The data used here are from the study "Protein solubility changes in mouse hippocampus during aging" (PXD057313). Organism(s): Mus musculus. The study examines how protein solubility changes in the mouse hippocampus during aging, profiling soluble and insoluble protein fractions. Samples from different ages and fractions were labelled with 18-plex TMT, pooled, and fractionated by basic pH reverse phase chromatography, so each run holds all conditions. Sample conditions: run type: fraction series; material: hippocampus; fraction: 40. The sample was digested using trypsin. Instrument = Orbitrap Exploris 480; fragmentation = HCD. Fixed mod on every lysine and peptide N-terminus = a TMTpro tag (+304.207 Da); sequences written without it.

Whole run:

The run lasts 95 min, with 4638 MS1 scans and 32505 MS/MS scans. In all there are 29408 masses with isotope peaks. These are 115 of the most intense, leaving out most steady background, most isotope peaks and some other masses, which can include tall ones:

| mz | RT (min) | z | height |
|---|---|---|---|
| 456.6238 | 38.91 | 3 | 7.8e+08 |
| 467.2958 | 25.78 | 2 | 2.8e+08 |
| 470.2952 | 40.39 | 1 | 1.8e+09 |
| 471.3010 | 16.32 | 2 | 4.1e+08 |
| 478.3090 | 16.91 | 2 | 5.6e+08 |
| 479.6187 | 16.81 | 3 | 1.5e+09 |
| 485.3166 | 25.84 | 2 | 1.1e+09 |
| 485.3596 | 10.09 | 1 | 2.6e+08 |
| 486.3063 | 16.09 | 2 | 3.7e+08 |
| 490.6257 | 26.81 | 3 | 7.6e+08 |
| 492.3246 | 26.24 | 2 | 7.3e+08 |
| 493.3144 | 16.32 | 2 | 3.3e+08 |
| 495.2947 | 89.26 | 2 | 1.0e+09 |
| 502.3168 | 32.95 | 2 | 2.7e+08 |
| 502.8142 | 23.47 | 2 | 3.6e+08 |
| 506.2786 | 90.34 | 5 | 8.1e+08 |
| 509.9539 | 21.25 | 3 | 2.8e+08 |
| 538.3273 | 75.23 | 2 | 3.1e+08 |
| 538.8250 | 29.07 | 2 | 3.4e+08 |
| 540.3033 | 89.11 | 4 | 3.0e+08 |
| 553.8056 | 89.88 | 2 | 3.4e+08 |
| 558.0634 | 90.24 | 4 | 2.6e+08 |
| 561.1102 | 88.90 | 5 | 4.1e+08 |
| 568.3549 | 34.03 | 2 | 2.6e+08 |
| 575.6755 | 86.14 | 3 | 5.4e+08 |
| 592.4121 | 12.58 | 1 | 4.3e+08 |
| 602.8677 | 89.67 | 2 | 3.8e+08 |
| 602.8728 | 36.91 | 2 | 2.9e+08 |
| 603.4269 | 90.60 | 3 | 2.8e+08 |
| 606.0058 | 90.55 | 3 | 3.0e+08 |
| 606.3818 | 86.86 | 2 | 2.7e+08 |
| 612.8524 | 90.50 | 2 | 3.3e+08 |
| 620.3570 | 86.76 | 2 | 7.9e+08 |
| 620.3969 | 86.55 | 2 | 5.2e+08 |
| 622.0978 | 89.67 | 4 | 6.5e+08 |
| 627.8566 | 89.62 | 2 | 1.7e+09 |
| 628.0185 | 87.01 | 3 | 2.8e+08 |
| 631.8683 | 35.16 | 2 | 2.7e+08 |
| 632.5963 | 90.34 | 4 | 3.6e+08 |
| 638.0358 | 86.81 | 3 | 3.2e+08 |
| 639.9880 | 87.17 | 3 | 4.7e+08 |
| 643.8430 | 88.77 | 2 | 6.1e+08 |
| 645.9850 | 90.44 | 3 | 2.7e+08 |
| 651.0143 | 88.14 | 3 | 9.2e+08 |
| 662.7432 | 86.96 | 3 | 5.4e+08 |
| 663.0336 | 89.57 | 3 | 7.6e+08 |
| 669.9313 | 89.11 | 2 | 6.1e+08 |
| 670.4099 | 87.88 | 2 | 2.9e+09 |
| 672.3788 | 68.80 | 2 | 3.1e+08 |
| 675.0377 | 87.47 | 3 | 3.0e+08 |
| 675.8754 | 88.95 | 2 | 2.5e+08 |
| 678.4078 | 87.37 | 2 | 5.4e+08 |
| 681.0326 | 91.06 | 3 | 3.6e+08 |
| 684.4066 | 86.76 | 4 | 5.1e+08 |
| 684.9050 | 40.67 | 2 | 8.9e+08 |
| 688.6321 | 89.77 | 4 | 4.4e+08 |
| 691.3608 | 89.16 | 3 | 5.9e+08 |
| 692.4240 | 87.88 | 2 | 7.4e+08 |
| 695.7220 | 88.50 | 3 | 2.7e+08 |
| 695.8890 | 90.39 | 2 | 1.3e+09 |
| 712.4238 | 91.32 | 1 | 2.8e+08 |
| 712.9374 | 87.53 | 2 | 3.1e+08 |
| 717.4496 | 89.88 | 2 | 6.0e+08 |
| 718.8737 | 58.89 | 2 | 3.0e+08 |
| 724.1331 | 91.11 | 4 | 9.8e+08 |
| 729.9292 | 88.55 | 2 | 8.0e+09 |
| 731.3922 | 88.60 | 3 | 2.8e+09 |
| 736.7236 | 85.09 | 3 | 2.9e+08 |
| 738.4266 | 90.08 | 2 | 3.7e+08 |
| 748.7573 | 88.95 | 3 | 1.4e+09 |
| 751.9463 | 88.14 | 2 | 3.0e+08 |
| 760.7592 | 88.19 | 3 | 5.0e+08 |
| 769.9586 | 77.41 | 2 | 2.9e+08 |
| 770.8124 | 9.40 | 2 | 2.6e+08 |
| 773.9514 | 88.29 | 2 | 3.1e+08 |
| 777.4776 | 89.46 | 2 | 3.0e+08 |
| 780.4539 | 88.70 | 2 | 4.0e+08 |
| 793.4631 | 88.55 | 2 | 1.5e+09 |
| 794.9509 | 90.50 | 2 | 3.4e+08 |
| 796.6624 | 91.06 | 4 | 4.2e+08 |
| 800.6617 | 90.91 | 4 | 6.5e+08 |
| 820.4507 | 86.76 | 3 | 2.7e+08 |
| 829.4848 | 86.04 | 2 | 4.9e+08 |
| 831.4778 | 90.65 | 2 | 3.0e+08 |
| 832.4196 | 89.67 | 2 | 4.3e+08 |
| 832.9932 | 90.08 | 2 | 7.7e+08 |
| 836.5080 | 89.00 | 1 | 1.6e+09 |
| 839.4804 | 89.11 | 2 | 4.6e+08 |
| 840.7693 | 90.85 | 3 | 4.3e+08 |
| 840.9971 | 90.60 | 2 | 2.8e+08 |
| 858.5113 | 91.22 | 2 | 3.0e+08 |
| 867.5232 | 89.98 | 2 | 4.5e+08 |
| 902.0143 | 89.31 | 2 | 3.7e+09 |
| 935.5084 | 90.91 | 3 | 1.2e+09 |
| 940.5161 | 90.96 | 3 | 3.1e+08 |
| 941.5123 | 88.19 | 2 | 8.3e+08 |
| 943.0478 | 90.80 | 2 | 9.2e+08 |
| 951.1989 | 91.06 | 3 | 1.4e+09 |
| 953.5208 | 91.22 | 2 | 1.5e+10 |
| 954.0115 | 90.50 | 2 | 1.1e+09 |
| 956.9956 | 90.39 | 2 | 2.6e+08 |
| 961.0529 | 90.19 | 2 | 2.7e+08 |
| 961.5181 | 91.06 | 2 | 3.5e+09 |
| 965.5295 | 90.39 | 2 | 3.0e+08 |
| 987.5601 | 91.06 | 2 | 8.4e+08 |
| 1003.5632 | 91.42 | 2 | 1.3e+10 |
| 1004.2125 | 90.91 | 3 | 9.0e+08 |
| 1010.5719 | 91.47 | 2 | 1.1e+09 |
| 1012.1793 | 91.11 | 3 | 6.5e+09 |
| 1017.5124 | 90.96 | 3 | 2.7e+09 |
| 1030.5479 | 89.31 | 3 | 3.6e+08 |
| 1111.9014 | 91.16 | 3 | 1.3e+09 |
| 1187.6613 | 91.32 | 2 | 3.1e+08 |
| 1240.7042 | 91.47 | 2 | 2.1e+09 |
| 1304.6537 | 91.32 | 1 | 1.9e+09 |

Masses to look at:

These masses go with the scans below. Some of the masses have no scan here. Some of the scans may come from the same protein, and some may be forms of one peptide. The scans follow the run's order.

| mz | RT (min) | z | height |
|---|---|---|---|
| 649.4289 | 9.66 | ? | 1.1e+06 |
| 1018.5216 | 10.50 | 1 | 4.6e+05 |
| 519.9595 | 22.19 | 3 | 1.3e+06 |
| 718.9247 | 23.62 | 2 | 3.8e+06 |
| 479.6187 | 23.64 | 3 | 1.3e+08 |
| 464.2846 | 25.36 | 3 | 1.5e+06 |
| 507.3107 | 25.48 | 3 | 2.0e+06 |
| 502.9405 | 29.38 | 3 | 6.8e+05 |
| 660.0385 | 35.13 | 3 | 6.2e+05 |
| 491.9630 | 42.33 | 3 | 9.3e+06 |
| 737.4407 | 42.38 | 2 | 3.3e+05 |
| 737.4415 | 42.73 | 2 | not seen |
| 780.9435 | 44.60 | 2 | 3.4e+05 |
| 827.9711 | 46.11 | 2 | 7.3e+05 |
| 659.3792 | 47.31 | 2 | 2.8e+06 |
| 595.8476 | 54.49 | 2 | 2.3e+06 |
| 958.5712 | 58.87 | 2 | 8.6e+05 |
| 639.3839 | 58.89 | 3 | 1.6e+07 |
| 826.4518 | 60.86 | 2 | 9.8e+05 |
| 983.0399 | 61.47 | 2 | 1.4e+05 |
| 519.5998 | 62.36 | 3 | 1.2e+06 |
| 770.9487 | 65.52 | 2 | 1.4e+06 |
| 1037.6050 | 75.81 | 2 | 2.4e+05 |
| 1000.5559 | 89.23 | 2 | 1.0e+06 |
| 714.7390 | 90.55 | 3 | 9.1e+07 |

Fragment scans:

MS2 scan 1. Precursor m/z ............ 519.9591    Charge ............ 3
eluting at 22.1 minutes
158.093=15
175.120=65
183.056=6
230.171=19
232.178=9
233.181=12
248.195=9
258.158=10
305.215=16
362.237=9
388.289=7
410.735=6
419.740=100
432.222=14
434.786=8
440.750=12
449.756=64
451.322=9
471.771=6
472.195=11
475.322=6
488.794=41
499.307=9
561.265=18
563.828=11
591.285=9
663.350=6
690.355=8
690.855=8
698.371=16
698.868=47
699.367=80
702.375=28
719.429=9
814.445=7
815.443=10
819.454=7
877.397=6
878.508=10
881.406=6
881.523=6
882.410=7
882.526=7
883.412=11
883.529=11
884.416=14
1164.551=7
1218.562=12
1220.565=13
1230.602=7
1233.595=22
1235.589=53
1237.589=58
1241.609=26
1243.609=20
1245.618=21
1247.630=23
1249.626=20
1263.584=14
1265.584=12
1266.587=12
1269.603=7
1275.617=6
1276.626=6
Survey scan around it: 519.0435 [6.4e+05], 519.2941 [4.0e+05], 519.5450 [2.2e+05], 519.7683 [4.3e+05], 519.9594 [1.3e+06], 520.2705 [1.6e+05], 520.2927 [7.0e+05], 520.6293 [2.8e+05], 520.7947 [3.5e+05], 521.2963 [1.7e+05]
Peptide call: MKEEQER
Confidence: possible
Next best: KMEEEQR (possible)
More than one peptide fits the precursor and some of the fragments.
Explained peaks (first sequence): 175.12 = y1, 432.22 = y3, 561.27 = y4, 434.79 = b2(2+), 499.31 = b3(2+), 563.83 = b4(2+), 158.09 = y1-NH3, 305.22 = tag ion

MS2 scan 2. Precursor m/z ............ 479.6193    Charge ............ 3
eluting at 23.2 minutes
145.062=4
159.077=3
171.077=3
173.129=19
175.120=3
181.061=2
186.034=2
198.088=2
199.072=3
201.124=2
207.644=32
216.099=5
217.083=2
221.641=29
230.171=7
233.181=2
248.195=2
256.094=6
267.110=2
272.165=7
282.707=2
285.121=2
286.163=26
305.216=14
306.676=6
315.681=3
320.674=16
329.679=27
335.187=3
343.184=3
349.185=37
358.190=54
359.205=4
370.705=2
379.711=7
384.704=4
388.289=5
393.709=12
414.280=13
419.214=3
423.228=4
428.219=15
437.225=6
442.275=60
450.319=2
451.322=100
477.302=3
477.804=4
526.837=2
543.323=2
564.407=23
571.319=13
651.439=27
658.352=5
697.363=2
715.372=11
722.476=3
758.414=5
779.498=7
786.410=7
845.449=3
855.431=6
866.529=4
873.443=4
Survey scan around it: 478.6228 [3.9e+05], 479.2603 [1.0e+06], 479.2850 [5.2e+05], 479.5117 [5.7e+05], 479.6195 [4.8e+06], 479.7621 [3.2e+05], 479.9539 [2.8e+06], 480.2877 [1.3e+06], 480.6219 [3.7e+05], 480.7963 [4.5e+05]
Peptide call: HESGASIK
Confidence: confident
Explained peaks: 451.32 = y1, 564.41 = y2, 282.71 = y2(2+), 651.44 = y3, 722.48 = y4, 779.50 = y5, 866.53 = y6, 442.28 = b1, 221.64 = b1(2+), 571.32 = b2, 286.16 = b2(2+), 658.35 = b3, 329.68 = b3(2+), 715.37 = b4, 358.19 = b4(2+), 786.41 = b5, 393.71 = b5(2+), 873.44 = b6, 437.23 = b6(2+), 320.67 = b3-H2O(2+), 697.36 = b4-H2O, 349.19 = b4-H2O(2+), 384.70 = b5-H2O(2+), 855.43 = b6-H2O, 428.22 = b6-H2O(2+), 414.28 = a1, 543.32 = a2, 758.41 = a5, 845.45 = a6, 145.06 = int SG, 159.08 = int AS, 173.13 = int SI-CO, 198.09 = int SGA-H2O, 199.07 = int ES-H2O, 201.12 = int SI, 216.10 = int SGA, 217.08 = int ES, 305.22 = tag ion

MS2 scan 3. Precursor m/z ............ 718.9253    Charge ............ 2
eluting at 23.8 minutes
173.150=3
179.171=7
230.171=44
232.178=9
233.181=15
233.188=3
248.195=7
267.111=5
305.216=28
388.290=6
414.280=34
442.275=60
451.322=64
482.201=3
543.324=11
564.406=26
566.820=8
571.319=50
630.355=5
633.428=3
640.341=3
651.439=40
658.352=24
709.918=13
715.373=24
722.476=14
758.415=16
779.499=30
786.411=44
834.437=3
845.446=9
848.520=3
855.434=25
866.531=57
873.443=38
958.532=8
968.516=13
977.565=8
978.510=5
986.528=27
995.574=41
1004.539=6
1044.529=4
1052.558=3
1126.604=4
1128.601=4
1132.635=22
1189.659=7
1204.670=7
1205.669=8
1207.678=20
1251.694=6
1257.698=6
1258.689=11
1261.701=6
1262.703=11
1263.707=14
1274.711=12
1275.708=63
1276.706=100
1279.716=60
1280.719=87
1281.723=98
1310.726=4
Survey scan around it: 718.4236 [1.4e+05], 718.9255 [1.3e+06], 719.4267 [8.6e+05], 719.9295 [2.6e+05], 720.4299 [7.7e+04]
Same neutral mass as scan 2, in a different charge state. The peaks in common include that scan's b5, b6, y1, y2, y3, y4, y5 and y6.
Peptide call: HESGASIK
Confidence: confident
Explained peaks: 451.32 = y1, 564.41 = y2, 651.44 = y3, 722.48 = y4, 779.50 = y5, 866.53 = y6, 995.57 = y7, 442.28 = b1, 571.32 = b2, 658.35 = b3, 715.37 = b4, 786.41 = b5, 873.44 = b6, 986.53 = b7, 633.43 = y3-H2O, 848.52 = y6-H2O, 977.57 = y7-H2O, 640.34 = b3-H2O, 855.43 = b6-H2O, 968.52 = b7-H2O, 414.28 = a1, 543.32 = a2, 630.36 = a3, 758.42 = a5, 845.45 = a6, 958.53 = a7, 709.92 = p-H2O(2+), 305.22 = tag ion

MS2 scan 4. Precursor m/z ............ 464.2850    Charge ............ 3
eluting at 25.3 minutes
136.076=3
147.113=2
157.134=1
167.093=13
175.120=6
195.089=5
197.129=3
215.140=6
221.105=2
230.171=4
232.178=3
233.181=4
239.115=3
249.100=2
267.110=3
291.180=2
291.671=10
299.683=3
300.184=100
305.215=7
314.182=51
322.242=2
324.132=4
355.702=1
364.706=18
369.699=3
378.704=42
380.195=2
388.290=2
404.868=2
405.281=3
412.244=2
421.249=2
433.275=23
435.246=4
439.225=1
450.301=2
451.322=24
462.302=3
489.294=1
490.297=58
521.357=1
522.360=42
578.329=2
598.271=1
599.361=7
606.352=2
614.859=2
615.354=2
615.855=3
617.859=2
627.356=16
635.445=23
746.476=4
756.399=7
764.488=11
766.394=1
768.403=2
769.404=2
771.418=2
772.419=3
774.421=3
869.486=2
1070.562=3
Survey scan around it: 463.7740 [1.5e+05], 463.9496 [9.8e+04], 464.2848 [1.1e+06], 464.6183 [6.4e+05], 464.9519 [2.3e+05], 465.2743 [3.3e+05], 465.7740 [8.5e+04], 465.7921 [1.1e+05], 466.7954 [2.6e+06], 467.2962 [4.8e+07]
Peptide call: QGHELAK
Confidence: confident
Explained peaks: 451.32 = y1, 522.36 = y2, 635.45 = y3, 764.49 = y4, 433.28 = b1, 490.30 = b2, 627.36 = b3, 314.18 = b3(2+), 756.40 = b4, 378.70 = b4(2+), 869.49 = b5, 435.25 = b5(2+), 746.48 = y4-H2O, 369.70 = b4-H2O(2+), 405.28 = a1, 462.30 = a2, 599.36 = a3, 167.09 = int GH-CO, 195.09 = int GH, 239.12 = int HE-CO, 249.10 = int HE-H2O, 267.11 = int HE, 324.13 = int GHE, 380.20 = int HEL, 305.22 = tag ion

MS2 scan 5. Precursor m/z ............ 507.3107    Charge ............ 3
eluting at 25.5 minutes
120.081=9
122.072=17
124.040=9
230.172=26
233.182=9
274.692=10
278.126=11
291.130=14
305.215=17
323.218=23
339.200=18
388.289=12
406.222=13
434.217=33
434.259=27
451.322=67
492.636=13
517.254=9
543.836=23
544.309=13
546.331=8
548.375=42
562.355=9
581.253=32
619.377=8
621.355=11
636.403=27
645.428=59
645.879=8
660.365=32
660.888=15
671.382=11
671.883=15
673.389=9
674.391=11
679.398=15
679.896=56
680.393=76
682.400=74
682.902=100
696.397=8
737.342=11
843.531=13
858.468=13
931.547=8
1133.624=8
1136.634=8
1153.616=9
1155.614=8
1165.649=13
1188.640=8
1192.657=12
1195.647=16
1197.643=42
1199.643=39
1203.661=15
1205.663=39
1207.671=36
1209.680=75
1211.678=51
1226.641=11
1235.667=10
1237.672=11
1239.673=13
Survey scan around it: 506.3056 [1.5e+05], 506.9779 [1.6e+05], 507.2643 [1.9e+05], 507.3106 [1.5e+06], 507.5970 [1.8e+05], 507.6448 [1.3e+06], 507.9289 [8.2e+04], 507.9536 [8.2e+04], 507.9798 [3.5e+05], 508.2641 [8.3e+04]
Peptide call: ESRPTPPK
Confidence: confident
Explained peaks: 451.32 = y1, 548.38 = y2, 274.69 = y2(2+), 645.43 = y3, 323.22 = y3(2+), 843.53 = y5, 543.84 = y7(2+), 434.26 = b1, 339.20 = b3(2+), 660.37 = b3-NH3, 858.47 = b5-NH3, 305.22 = tag ion

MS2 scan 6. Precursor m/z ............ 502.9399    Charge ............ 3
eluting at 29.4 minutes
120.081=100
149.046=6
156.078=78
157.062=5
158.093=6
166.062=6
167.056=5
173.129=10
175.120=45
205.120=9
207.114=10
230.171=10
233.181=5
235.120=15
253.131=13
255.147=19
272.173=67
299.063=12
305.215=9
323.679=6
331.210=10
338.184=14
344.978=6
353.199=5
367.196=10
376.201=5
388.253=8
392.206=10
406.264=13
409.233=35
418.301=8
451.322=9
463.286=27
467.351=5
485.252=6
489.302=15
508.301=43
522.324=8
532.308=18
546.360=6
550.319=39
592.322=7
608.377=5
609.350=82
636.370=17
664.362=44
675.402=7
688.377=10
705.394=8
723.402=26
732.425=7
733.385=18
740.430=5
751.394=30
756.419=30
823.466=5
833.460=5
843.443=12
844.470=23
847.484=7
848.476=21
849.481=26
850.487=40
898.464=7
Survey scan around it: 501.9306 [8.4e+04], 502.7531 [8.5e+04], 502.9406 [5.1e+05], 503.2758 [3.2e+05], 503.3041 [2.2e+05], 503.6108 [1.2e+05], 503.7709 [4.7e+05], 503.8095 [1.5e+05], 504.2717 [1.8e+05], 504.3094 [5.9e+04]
Peptide call: TGSNSFTVHPR
Confidence: confident
Explained peaks: 175.12 = y1, 272.17 = y2, 409.23 = y3, 205.12 = y3(2+), 508.30 = y4, 609.35 = y5, 756.42 = y6, 843.44 = y7, 406.26 = b1, 463.29 = b2, 550.32 = b3, 664.36 = b4, 751.39 = b5, 898.46 = b6, 158.09 = y1-NH3, 255.15 = y2-NH3, 392.21 = y3-NH3, 592.32 = y5-NH3, 532.31 = b3-H2O, 733.39 = b5-H2O, 522.32 = a3, 636.37 = a4, 723.40 = a5, 235.12 = int HP, 338.18 = int TVH, 485.25 = int FTVH, 120.08 = immonium F, 305.22 = tag ion

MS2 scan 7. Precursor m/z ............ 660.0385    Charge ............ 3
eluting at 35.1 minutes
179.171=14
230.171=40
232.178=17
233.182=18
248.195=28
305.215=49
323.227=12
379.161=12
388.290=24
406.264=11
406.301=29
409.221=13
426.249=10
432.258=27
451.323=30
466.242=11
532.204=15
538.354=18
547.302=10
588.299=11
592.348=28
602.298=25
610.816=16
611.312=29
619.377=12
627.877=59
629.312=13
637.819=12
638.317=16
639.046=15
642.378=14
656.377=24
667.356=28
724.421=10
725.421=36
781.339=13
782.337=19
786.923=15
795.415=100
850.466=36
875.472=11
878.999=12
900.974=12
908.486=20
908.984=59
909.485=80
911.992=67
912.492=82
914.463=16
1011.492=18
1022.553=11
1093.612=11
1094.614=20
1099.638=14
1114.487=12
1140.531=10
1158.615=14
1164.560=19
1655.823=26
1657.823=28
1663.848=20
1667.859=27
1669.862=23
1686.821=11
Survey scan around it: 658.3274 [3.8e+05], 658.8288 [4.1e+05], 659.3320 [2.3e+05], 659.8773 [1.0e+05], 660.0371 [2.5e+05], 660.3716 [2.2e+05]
Peptide call: TKETDGAPSGPGPR
Confidence: probable
Explained peaks: 426.25 = y4, 667.36 = y7, 795.42 = y9, 1011.49 = y11, 1140.53 = y12, 786.92 = y13(2+), 406.26 = b1, 592.35 = b5(2+), 656.38 = b7(2+), 409.22 = y4-NH3, 466.24 = y5-NH3, 305.22 = tag ion

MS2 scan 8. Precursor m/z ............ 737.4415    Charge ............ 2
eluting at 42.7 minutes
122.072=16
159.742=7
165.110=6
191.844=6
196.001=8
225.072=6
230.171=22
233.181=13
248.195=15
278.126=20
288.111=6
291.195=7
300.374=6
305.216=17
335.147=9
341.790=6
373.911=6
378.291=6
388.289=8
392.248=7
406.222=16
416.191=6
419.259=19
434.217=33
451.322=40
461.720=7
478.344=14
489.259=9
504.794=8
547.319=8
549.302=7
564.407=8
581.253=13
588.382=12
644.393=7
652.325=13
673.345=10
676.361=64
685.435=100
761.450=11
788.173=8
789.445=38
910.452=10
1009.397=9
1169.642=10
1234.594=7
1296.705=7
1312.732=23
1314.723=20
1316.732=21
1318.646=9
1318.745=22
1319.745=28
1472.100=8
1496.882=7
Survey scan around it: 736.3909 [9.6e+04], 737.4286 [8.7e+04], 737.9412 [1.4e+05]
Peptide call: NQEIPHK
Confidence: probable
Explained peaks: 451.32 = y1, 588.38 = y2, 685.44 = y3, 419.26 = b1, 547.32 = b2, 676.36 = b3, 789.45 = b4, 761.45 = a4, 305.22 = tag ion

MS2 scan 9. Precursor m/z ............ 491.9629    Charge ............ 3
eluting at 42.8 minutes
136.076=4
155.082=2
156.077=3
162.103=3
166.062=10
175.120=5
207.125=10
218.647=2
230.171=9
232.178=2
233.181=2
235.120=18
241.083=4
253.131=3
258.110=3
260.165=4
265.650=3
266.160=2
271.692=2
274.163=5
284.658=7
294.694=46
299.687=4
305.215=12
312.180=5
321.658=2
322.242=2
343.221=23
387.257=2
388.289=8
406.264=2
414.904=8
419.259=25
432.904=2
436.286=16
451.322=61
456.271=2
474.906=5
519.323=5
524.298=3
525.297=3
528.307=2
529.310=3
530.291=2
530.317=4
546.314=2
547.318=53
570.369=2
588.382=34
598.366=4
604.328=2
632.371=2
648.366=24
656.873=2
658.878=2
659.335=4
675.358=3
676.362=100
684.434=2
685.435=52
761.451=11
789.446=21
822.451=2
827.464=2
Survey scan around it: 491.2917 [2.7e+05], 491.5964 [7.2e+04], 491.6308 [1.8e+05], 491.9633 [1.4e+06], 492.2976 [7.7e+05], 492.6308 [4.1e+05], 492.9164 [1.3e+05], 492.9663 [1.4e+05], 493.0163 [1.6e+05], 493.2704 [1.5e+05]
Same neutral mass as scan 8, in a different charge state and at about the same time. Shared peaks include that scan's b1, b2, b3, b4, y1, y2 and y3.
Peptide call: NQEIPHK
Confidence: confident
Explained peaks: 451.32 = y1, 588.38 = y2, 294.69 = y2(2+), 685.44 = y3, 343.22 = y3(2+), 419.26 = b1, 547.32 = b2, 676.36 = b3, 789.45 = b4, 570.37 = y2-H2O, 529.31 = b2-H2O, 530.29 = b2-NH3, 659.34 = b3-NH3, 519.32 = a2, 648.37 = a3, 761.45 = a4, 207.13 = int PH-CO, 235.12 = int PH, 258.11 = int QE, 305.22 = tag ion

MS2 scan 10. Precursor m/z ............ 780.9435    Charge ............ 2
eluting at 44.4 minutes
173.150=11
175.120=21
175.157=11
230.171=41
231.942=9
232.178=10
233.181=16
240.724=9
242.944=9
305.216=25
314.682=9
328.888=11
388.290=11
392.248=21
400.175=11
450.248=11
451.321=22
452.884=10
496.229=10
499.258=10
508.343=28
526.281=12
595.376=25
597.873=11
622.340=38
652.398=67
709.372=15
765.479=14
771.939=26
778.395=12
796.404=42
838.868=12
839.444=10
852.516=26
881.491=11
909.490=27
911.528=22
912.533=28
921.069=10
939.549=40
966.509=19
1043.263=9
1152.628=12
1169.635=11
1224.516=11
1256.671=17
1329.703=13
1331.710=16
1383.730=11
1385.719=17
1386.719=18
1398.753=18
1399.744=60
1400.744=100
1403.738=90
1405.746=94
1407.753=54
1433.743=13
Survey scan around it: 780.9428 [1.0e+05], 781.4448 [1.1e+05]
Peptide call: STESSIGSGK
Confidence: confident
Explained peaks: 451.32 = y1, 508.34 = y2, 595.38 = y3, 652.40 = y4, 765.48 = y5, 852.52 = y6, 939.55 = y7, 1169.64 = y9, 392.25 = b1, 622.34 = b3, 709.37 = b4, 796.40 = b5, 909.49 = b6, 966.51 = b7, 526.28 = y8-NH3(2+), 778.40 = b5-H2O, 881.49 = a6, 771.94 = p-H2O(2+), 305.22 = tag ion

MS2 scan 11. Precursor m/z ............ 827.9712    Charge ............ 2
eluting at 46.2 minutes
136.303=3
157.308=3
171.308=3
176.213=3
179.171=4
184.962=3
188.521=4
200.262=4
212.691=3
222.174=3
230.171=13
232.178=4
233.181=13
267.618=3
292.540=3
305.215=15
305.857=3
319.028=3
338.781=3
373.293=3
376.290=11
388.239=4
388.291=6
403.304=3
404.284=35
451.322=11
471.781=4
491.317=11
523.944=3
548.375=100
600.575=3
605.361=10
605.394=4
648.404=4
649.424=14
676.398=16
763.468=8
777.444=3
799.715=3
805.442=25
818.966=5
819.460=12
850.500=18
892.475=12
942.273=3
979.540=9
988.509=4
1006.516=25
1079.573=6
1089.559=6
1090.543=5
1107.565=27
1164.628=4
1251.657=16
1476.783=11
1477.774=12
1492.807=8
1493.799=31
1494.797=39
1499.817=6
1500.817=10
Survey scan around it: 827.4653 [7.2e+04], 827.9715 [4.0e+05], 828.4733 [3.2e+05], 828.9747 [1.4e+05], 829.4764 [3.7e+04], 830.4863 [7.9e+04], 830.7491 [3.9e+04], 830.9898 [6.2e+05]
Peptide call: VSNAESNTPK
Confidence: confident
Explained peaks: 451.32 = y1, 548.38 = y2, 649.42 = y3, 763.47 = y4, 850.50 = y5, 979.54 = y6, 1164.63 = y8, 1251.66 = y9, 404.28 = b1, 491.32 = b2, 605.36 = b3, 676.40 = b4, 805.44 = b5, 892.48 = b6, 1006.52 = b7, 1107.57 = b8, 988.51 = b7-H2O, 1089.56 = b8-H2O, 1090.54 = b8-NH3, 376.29 = a1, 648.40 = a4, 777.44 = a5, 1079.57 = a8, 818.97 = p-H2O(2+), 819.46 = p-NH3(2+), 305.22 = tag ion

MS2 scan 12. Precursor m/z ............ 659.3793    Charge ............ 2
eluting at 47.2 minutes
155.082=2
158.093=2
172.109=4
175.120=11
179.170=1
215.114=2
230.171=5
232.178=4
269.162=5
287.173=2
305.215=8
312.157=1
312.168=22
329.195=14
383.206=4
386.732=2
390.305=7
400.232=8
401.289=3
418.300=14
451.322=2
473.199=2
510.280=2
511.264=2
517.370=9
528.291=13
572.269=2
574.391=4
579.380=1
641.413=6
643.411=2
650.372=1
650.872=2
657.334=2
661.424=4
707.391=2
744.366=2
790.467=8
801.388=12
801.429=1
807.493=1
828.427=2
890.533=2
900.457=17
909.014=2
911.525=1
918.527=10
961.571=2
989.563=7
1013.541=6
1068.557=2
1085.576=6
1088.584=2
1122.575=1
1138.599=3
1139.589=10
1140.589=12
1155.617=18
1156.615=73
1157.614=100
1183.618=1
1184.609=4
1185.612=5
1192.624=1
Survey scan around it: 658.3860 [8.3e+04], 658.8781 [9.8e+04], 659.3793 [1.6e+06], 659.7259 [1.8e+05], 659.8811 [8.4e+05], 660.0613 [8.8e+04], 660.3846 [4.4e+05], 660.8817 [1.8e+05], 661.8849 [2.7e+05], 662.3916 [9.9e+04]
Peptide call: LVGSEQAPGR
Confidence: confident
Explained peaks: 175.12 = y1, 329.20 = y3, 400.23 = y4, 528.29 = y5, 657.33 = y6, 744.37 = y7, 801.39 = y8, 900.46 = y9, 418.30 = b1, 517.37 = b2, 574.39 = b3, 661.42 = b4, 790.47 = b5, 918.53 = b6, 989.56 = b7, 158.09 = y1-NH3, 215.11 = y2-NH3, 312.17 = y3-NH3, 383.21 = y4-NH3, 511.26 = y5-NH3, 643.41 = b4-H2O, 390.31 = a1, 890.53 = a6, 961.57 = a7, 650.37 = p-H2O(2+), 305.22 = tag ion, 650.87 = p-H2O(2+) M+1

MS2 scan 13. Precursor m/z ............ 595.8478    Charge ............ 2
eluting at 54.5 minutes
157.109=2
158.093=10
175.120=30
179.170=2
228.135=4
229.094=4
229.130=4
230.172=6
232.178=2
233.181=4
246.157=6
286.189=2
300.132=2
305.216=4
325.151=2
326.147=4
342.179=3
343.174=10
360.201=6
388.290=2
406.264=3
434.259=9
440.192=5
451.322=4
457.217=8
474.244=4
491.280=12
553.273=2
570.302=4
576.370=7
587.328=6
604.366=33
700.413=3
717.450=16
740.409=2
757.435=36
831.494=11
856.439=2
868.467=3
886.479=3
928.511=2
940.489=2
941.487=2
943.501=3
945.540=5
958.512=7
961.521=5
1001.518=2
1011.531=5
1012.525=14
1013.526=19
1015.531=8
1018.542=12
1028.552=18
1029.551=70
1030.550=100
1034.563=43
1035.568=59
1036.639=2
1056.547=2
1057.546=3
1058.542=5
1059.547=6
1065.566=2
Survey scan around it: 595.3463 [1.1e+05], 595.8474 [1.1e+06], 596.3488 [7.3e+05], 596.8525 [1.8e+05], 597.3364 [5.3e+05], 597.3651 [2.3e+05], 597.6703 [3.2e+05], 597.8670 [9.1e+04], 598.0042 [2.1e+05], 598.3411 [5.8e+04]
Peptide call: EGLLNNAR
Confidence: confident
Explained peaks: 175.12 = y1, 246.16 = y2, 360.20 = y3, 474.24 = y4, 587.33 = y5, 700.41 = y6, 757.44 = y7, 434.26 = b1, 491.28 = b2, 604.37 = b3, 717.45 = b4, 831.49 = b5, 945.54 = b6, 157.11 = y1-H2O, 158.09 = y1-NH3, 229.13 = y2-NH3, 343.17 = y3-NH3, 457.22 = y4-NH3, 570.30 = y5-NH3, 740.41 = y7-NH3, 928.51 = b6-NH3, 406.26 = a1, 576.37 = a3, 300.13 = int NNA, 342.18 = int LNN, 305.22 = tag ion

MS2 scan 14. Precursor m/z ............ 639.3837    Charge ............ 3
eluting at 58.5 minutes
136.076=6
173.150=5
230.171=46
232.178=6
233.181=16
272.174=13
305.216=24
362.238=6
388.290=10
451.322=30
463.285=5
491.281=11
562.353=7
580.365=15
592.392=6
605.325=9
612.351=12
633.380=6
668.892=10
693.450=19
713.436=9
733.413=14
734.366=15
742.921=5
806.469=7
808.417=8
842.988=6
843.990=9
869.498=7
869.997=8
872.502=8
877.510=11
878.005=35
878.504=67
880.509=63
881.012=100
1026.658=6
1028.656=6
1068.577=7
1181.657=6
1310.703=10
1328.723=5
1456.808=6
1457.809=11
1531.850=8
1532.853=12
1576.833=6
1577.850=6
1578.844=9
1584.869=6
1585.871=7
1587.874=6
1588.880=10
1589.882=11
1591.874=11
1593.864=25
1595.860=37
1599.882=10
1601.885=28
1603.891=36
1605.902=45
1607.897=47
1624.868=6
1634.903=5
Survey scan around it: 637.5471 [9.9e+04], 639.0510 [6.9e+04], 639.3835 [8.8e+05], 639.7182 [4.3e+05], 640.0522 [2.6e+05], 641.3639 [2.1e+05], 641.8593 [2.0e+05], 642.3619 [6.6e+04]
Peptide call: GENEGKLEK
Confidence: confident
Explained peaks: 451.32 = y1, 580.37 = y2, 693.45 = y3, 713.44 = y7(2+), 362.24 = b1, 491.28 = b2, 605.33 = b3, 734.37 = b4, 612.35 = b6(2+), 668.89 = b7(2+), 733.41 = b8(2+), 562.35 = y2-H2O, 463.29 = a2, 633.38 = p-H2O(3+), 305.22 = tag ion

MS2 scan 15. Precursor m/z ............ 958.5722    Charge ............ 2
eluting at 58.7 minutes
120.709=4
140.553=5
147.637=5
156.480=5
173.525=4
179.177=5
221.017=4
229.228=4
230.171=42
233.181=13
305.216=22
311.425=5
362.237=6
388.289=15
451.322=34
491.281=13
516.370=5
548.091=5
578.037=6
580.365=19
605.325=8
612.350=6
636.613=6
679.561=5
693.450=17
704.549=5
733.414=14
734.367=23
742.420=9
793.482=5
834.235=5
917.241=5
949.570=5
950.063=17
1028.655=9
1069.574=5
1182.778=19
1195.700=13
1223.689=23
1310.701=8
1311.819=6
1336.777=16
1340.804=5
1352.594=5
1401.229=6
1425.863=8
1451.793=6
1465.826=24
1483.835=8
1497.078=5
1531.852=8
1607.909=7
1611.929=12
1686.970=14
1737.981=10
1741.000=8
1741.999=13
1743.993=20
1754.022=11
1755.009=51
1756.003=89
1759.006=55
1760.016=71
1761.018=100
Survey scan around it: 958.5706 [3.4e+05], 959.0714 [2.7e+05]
Same neutral mass as scan 14, at another charge and at about the same time. Recurring here: that scan's b2, b3, b4, b6(2+), b8(2+), y1, y2 and y3.
Peptide call: GENEGKLEK
Confidence: confident
Explained peaks: 451.32 = y1, 580.37 = y2, 693.45 = y3, 1182.78 = y5, 1311.82 = y6, 1425.86 = y7, 362.24 = b1, 491.28 = b2, 605.33 = b3, 734.37 = b4, 1223.69 = b6, 612.35 = b6(2+), 1336.78 = b7, 1465.83 = b8, 733.41 = b8(2+), 1195.70 = a6, 949.57 = p-H2O(2+), 950.06 = p-NH3(2+), 305.22 = tag ion

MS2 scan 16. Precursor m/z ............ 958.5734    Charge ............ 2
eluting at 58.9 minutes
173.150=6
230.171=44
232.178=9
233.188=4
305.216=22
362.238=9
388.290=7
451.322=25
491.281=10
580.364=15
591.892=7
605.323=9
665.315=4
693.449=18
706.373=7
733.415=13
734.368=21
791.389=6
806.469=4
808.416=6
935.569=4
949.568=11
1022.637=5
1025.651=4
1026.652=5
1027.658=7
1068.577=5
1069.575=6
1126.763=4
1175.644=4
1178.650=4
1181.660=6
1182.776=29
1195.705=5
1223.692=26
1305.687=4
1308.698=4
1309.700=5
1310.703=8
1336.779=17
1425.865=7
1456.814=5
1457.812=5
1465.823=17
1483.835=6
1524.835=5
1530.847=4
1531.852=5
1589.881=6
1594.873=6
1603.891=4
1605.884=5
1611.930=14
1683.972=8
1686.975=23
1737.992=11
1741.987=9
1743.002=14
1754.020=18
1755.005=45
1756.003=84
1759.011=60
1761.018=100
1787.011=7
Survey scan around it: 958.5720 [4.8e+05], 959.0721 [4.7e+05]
The same precursor as scan 15 and at about the same time. The peaks in common include scan 15's b7, b8, b8(2+), y1, y2, y3, y5 and y7.
Peptide call: GENEGKLEK
Confidence: confident
Explained peaks: 451.32 = y1, 580.36 = y2, 693.45 = y3, 1182.78 = y5, 591.89 = y5(2+), 1425.87 = y7, 362.24 = b1, 491.28 = b2, 605.32 = b3, 734.37 = b4, 791.39 = b5, 1223.69 = b6, 1336.78 = b7, 1465.82 = b8, 733.42 = b8(2+), 706.37 = a4, 1195.71 = a6, 949.57 = p-H2O(2+), 305.22 = tag ion

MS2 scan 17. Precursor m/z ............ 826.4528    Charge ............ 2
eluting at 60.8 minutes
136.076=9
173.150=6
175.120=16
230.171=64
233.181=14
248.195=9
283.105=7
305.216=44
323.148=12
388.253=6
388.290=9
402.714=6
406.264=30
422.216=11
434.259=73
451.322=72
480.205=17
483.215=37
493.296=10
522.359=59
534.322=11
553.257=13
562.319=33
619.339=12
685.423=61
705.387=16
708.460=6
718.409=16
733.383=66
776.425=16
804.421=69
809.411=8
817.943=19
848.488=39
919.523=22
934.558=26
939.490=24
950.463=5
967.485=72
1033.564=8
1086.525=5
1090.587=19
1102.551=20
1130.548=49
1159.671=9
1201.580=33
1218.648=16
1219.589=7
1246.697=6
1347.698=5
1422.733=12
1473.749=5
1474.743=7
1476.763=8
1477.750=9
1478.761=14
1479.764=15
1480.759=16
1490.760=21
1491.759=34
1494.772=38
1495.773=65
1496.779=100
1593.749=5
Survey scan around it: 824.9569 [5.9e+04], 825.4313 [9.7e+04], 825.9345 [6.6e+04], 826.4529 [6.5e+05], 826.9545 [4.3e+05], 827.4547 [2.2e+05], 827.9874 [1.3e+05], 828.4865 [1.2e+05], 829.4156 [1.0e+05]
Peptide call: EQGNAYYAK
Confidence: confident
Explained peaks: 451.32 = y1, 522.36 = y2, 685.42 = y3, 848.49 = y4, 919.52 = y5, 1033.56 = y6, 1090.59 = y7, 1218.65 = y8, 434.26 = b1, 562.32 = b2, 619.34 = b3, 733.38 = b4, 804.42 = b5, 967.49 = b6, 1130.55 = b7, 1201.58 = b8, 950.46 = b6-NH3, 406.26 = a1, 534.32 = a2, 705.39 = a4, 776.43 = a5, 939.49 = a6, 1102.55 = a7, 817.94 = p-NH3(2+), 136.08 = immonium Y, 305.22 = tag ion
Another precursor seems to contribute: TSPQPESGIK (2+), giving 493.30 = b2, 708.46 = y4, 718.41 = b4, 934.56 = y6, 1159.67 = y8, 1246.70 = y9

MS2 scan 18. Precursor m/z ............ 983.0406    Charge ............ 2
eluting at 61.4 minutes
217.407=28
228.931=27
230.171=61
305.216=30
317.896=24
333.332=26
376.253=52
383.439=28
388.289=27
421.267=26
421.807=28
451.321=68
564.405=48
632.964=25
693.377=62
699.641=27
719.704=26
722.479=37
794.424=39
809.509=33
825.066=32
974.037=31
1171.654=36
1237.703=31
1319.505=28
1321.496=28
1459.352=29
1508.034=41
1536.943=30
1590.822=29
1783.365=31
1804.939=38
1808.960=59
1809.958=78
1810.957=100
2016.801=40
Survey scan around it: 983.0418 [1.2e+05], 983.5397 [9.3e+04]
Peptide call: ATSETSSSTSASLK
Confidence: confident
Explained peaks: 451.32 = y1, 564.41 = y2, 722.48 = y4, 809.51 = y5, 1171.65 = y9, 376.25 = b1, 693.38 = b4, 794.42 = b5, 974.04 = p-H2O(2+), 305.22 = tag ion

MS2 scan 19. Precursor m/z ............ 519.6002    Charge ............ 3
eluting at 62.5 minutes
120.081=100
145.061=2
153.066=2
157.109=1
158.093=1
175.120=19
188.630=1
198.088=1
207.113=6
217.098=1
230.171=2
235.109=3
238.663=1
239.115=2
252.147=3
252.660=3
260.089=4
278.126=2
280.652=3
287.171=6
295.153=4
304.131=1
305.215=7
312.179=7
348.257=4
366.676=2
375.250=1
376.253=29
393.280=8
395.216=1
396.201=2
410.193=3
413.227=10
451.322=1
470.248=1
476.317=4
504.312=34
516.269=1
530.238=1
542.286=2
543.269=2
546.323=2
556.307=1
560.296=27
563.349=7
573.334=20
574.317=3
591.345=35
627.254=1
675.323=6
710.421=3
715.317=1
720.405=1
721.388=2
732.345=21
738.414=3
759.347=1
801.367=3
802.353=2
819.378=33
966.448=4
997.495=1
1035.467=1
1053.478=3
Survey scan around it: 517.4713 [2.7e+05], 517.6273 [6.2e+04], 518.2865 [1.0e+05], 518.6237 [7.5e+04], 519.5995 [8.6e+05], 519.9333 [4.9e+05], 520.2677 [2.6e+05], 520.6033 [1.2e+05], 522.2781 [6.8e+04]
Peptide call: AQSFSGDFTHR
Confidence: confident
Explained peaks: 175.12 = y1, 312.18 = y2, 413.23 = y3, 560.30 = y4, 280.65 = y4(2+), 675.32 = y5, 732.35 = y6, 366.68 = y6(2+), 819.38 = y7, 410.19 = y7(2+), 966.45 = y8, 1053.48 = y9, 376.25 = b1, 504.31 = b2, 591.35 = b3, 738.41 = b4, 997.50 = b7, 157.11 = y1-H2O, 158.09 = y1-NH3, 295.15 = y2-NH3, 395.22 = y3-H2O, 396.20 = y3-NH3, 542.29 = y4-H2O, 543.27 = y4-NH3, 715.32 = y6-NH3, 801.37 = y7-H2O, 802.35 = y7-NH3, 1035.47 = y9-H2O, 573.33 = b3-H2O, 574.32 = b3-NH3, 720.41 = b4-H2O, 721.39 = b4-NH3, 348.26 = a1, 476.32 = a2, 563.35 = a3, 710.42 = a4, 145.06 = int SG, 207.11 = int SF-CO, 217.10 = int SF-H2O, 235.11 = int SF, 239.12 = int TH, 260.09 = int SGD, 120.08 = immonium F, 305.22 = tag ion

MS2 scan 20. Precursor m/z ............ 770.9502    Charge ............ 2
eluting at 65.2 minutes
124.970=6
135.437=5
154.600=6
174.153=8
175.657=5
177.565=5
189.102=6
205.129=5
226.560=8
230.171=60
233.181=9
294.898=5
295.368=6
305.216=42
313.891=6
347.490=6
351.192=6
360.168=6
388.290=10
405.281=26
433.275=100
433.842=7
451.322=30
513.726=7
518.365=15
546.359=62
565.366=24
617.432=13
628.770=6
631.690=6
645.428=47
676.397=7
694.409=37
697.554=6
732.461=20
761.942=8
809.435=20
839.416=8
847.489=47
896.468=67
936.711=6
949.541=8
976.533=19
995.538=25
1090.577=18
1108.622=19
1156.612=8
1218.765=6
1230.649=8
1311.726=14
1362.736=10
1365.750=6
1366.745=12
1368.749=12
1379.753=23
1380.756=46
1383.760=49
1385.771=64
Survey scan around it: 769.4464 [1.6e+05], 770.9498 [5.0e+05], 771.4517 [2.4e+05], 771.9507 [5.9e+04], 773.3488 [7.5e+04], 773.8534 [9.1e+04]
Peptide call: QLVSDENK
Confidence: confident
Explained peaks: 451.32 = y1, 565.37 = y2, 694.41 = y3, 809.44 = y4, 896.47 = y5, 995.54 = y6, 1108.62 = y7, 433.28 = b1, 546.36 = b2, 645.43 = b3, 732.46 = b4, 847.49 = b5, 976.53 = b6, 1090.58 = b7, 676.40 = y3-H2O, 405.28 = a1, 518.37 = a2, 617.43 = a3, 761.94 = p-H2O(2+), 305.22 = tag ion

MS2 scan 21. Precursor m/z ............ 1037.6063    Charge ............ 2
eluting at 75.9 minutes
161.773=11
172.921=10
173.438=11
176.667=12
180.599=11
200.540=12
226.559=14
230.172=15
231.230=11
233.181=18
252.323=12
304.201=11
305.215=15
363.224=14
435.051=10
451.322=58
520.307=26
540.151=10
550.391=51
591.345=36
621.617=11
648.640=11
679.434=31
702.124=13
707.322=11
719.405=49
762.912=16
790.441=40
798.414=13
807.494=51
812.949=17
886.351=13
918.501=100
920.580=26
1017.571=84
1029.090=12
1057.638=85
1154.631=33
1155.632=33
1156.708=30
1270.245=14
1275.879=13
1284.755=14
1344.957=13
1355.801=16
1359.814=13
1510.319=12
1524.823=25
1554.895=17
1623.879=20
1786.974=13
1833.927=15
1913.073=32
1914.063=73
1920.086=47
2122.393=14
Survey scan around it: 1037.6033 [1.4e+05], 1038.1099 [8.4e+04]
Peptide call: SQAQAQVHLQEVK
Confidence: confident
Explained peaks: 451.32 = y1, 550.39 = y2, 679.43 = y3, 807.49 = y4, 920.58 = y5, 1057.64 = y6, 1156.71 = y7, 1284.76 = y8, 1355.80 = y9, 1554.90 = y11, 520.31 = b2, 591.35 = b3, 719.41 = b4, 790.44 = b5, 918.50 = b6, 1017.57 = b7, 1154.63 = b8, 1524.82 = b11, 762.91 = b11(2+), 1623.88 = b12, 1029.09 = p-NH3(2+), 305.22 = tag ion, 1155.63 = b8 M+1

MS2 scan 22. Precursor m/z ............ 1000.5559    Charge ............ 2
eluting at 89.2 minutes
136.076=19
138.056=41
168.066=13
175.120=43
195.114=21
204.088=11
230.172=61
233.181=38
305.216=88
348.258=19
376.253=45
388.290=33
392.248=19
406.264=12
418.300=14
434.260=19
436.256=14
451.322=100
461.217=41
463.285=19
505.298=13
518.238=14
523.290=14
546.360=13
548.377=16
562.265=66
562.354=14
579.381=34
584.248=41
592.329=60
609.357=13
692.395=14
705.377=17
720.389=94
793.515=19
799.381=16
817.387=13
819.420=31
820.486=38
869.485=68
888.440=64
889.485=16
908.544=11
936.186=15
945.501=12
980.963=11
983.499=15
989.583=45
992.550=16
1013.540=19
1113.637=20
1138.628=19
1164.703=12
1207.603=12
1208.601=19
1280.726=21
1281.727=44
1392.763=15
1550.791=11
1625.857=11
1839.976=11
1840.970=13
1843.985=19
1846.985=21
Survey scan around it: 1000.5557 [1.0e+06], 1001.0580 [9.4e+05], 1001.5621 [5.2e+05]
Peptide call: ASEQPAGFDTLQK
Confidence: confident
Explained peaks: 451.32 = y1, 579.38 = y2, 793.52 = y4, 908.54 = y5, 1280.73 = y9, 376.25 = b1, 463.29 = b2, 592.33 = b3, 720.39 = b4, 945.50 = b7, 1207.60 = b9, 562.35 = y2-NH3, 348.26 = a1, 692.40 = a4, 305.22 = tag ion

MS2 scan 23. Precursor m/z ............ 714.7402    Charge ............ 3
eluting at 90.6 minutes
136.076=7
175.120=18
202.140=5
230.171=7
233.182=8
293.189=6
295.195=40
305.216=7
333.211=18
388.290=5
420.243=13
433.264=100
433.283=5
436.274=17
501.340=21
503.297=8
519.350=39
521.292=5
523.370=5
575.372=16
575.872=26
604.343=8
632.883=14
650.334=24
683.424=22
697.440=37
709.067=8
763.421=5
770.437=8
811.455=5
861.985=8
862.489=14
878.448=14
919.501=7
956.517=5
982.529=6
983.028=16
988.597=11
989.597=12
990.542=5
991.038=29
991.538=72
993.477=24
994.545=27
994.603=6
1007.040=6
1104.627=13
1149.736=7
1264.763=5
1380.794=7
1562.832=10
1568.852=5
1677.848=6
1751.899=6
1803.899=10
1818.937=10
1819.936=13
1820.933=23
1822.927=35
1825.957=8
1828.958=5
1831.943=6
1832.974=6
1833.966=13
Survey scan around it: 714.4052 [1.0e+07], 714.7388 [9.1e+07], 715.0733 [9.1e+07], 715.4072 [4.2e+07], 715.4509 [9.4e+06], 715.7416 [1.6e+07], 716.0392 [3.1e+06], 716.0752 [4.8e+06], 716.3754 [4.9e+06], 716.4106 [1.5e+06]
Peptide call: DTEIDDLKTQLSR
Confidence: confident
Explained peaks: 175.12 = y1, 503.30 = y4, 604.34 = y5, 1149.74 = y7, 575.37 = y7(2+), 1264.76 = y8, 632.88 = y8(2+), 811.46 = y11(2+), 861.99 = y12(2+), 420.24 = b1, 521.29 = b2, 650.33 = b3, 763.42 = b4, 878.45 = b5, 993.48 = b6, 709.07 = p-NH3(3+), 305.22 = tag ion, 862.49 = y12(2+) M+1

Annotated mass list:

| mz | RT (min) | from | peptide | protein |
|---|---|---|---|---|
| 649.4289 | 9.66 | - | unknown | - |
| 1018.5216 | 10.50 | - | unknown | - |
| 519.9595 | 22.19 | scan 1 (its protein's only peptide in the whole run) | MKEEQER (only a guess) | Gps2 (or a close relative), if the peptide is right (rests on one peptide) |
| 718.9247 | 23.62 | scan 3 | HESGASIK | Hnrnpk |
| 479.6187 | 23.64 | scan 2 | HESGASIK | Hnrnpk |
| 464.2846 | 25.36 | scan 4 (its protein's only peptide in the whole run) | QGHELAK | Erbin (rests on one peptide) |
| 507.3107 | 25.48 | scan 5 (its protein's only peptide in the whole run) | ESRPTPPK | Btbd8 (rests on one peptide) |
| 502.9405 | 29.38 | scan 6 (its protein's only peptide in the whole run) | TGSNSFTVHPR | Tprn (rests on one peptide) |
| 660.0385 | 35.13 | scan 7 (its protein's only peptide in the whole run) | TKETDGAPSGPGPR | Ccsap (rests on one peptide) |
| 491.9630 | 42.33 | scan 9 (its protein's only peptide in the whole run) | NQEIPHK | Ppp6c (rests on one peptide) |
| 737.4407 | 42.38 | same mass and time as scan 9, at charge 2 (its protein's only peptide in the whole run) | NQEIPHK | Ppp6c (rests on one peptide) |
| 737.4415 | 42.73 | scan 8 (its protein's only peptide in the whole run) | NQEIPHK | Ppp6c (rests on one peptide) |
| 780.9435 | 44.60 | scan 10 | STESSIGSGK | Adgrl3 |
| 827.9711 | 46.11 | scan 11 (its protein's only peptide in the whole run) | VSNAESNTPK | Frs2 (rests on one peptide) |
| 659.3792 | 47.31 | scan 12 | LVGSEQAPGR | Rabl6 |
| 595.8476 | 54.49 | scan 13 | EGLLNNAR | Adgrl3 |
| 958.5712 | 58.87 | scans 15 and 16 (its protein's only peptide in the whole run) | GENEGKLEK | Tceal3 (rests on one peptide) |
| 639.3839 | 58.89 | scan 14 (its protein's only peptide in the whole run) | GENEGKLEK | Tceal3 (rests on one peptide) |
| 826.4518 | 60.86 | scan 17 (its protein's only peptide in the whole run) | EQGNAYYAK | Dnajc7 (rests on one peptide) |
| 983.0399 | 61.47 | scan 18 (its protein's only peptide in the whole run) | ATSETSSSTSASLK | Ints12 (rests on one peptide) |
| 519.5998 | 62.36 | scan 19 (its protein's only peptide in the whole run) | AQSFSGDFTHR | Tmem87a (rests on one peptide) |
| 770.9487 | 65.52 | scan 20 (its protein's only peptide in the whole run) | QLVSDENK | Mrpl3 (rests on one peptide) |
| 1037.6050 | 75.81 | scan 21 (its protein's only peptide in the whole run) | SQAQAQVHLQEVK | Syt5 (rests on one peptide) |
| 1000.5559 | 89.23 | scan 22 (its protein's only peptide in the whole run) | ASEQPAGFDTLQK | Mtmr3 (rests on one peptide) |
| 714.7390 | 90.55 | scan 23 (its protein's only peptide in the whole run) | DTEIDDLKTQLSR | Snph (rests on one peptide) |

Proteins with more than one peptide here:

- Scans 10 and 13: 2 peptides of Adhesion G protein-coupled receptor L3 (Adgrl3, Q80TS3). These scans cover residues 1215-1224 and 1272-1279 of its 1537 residues.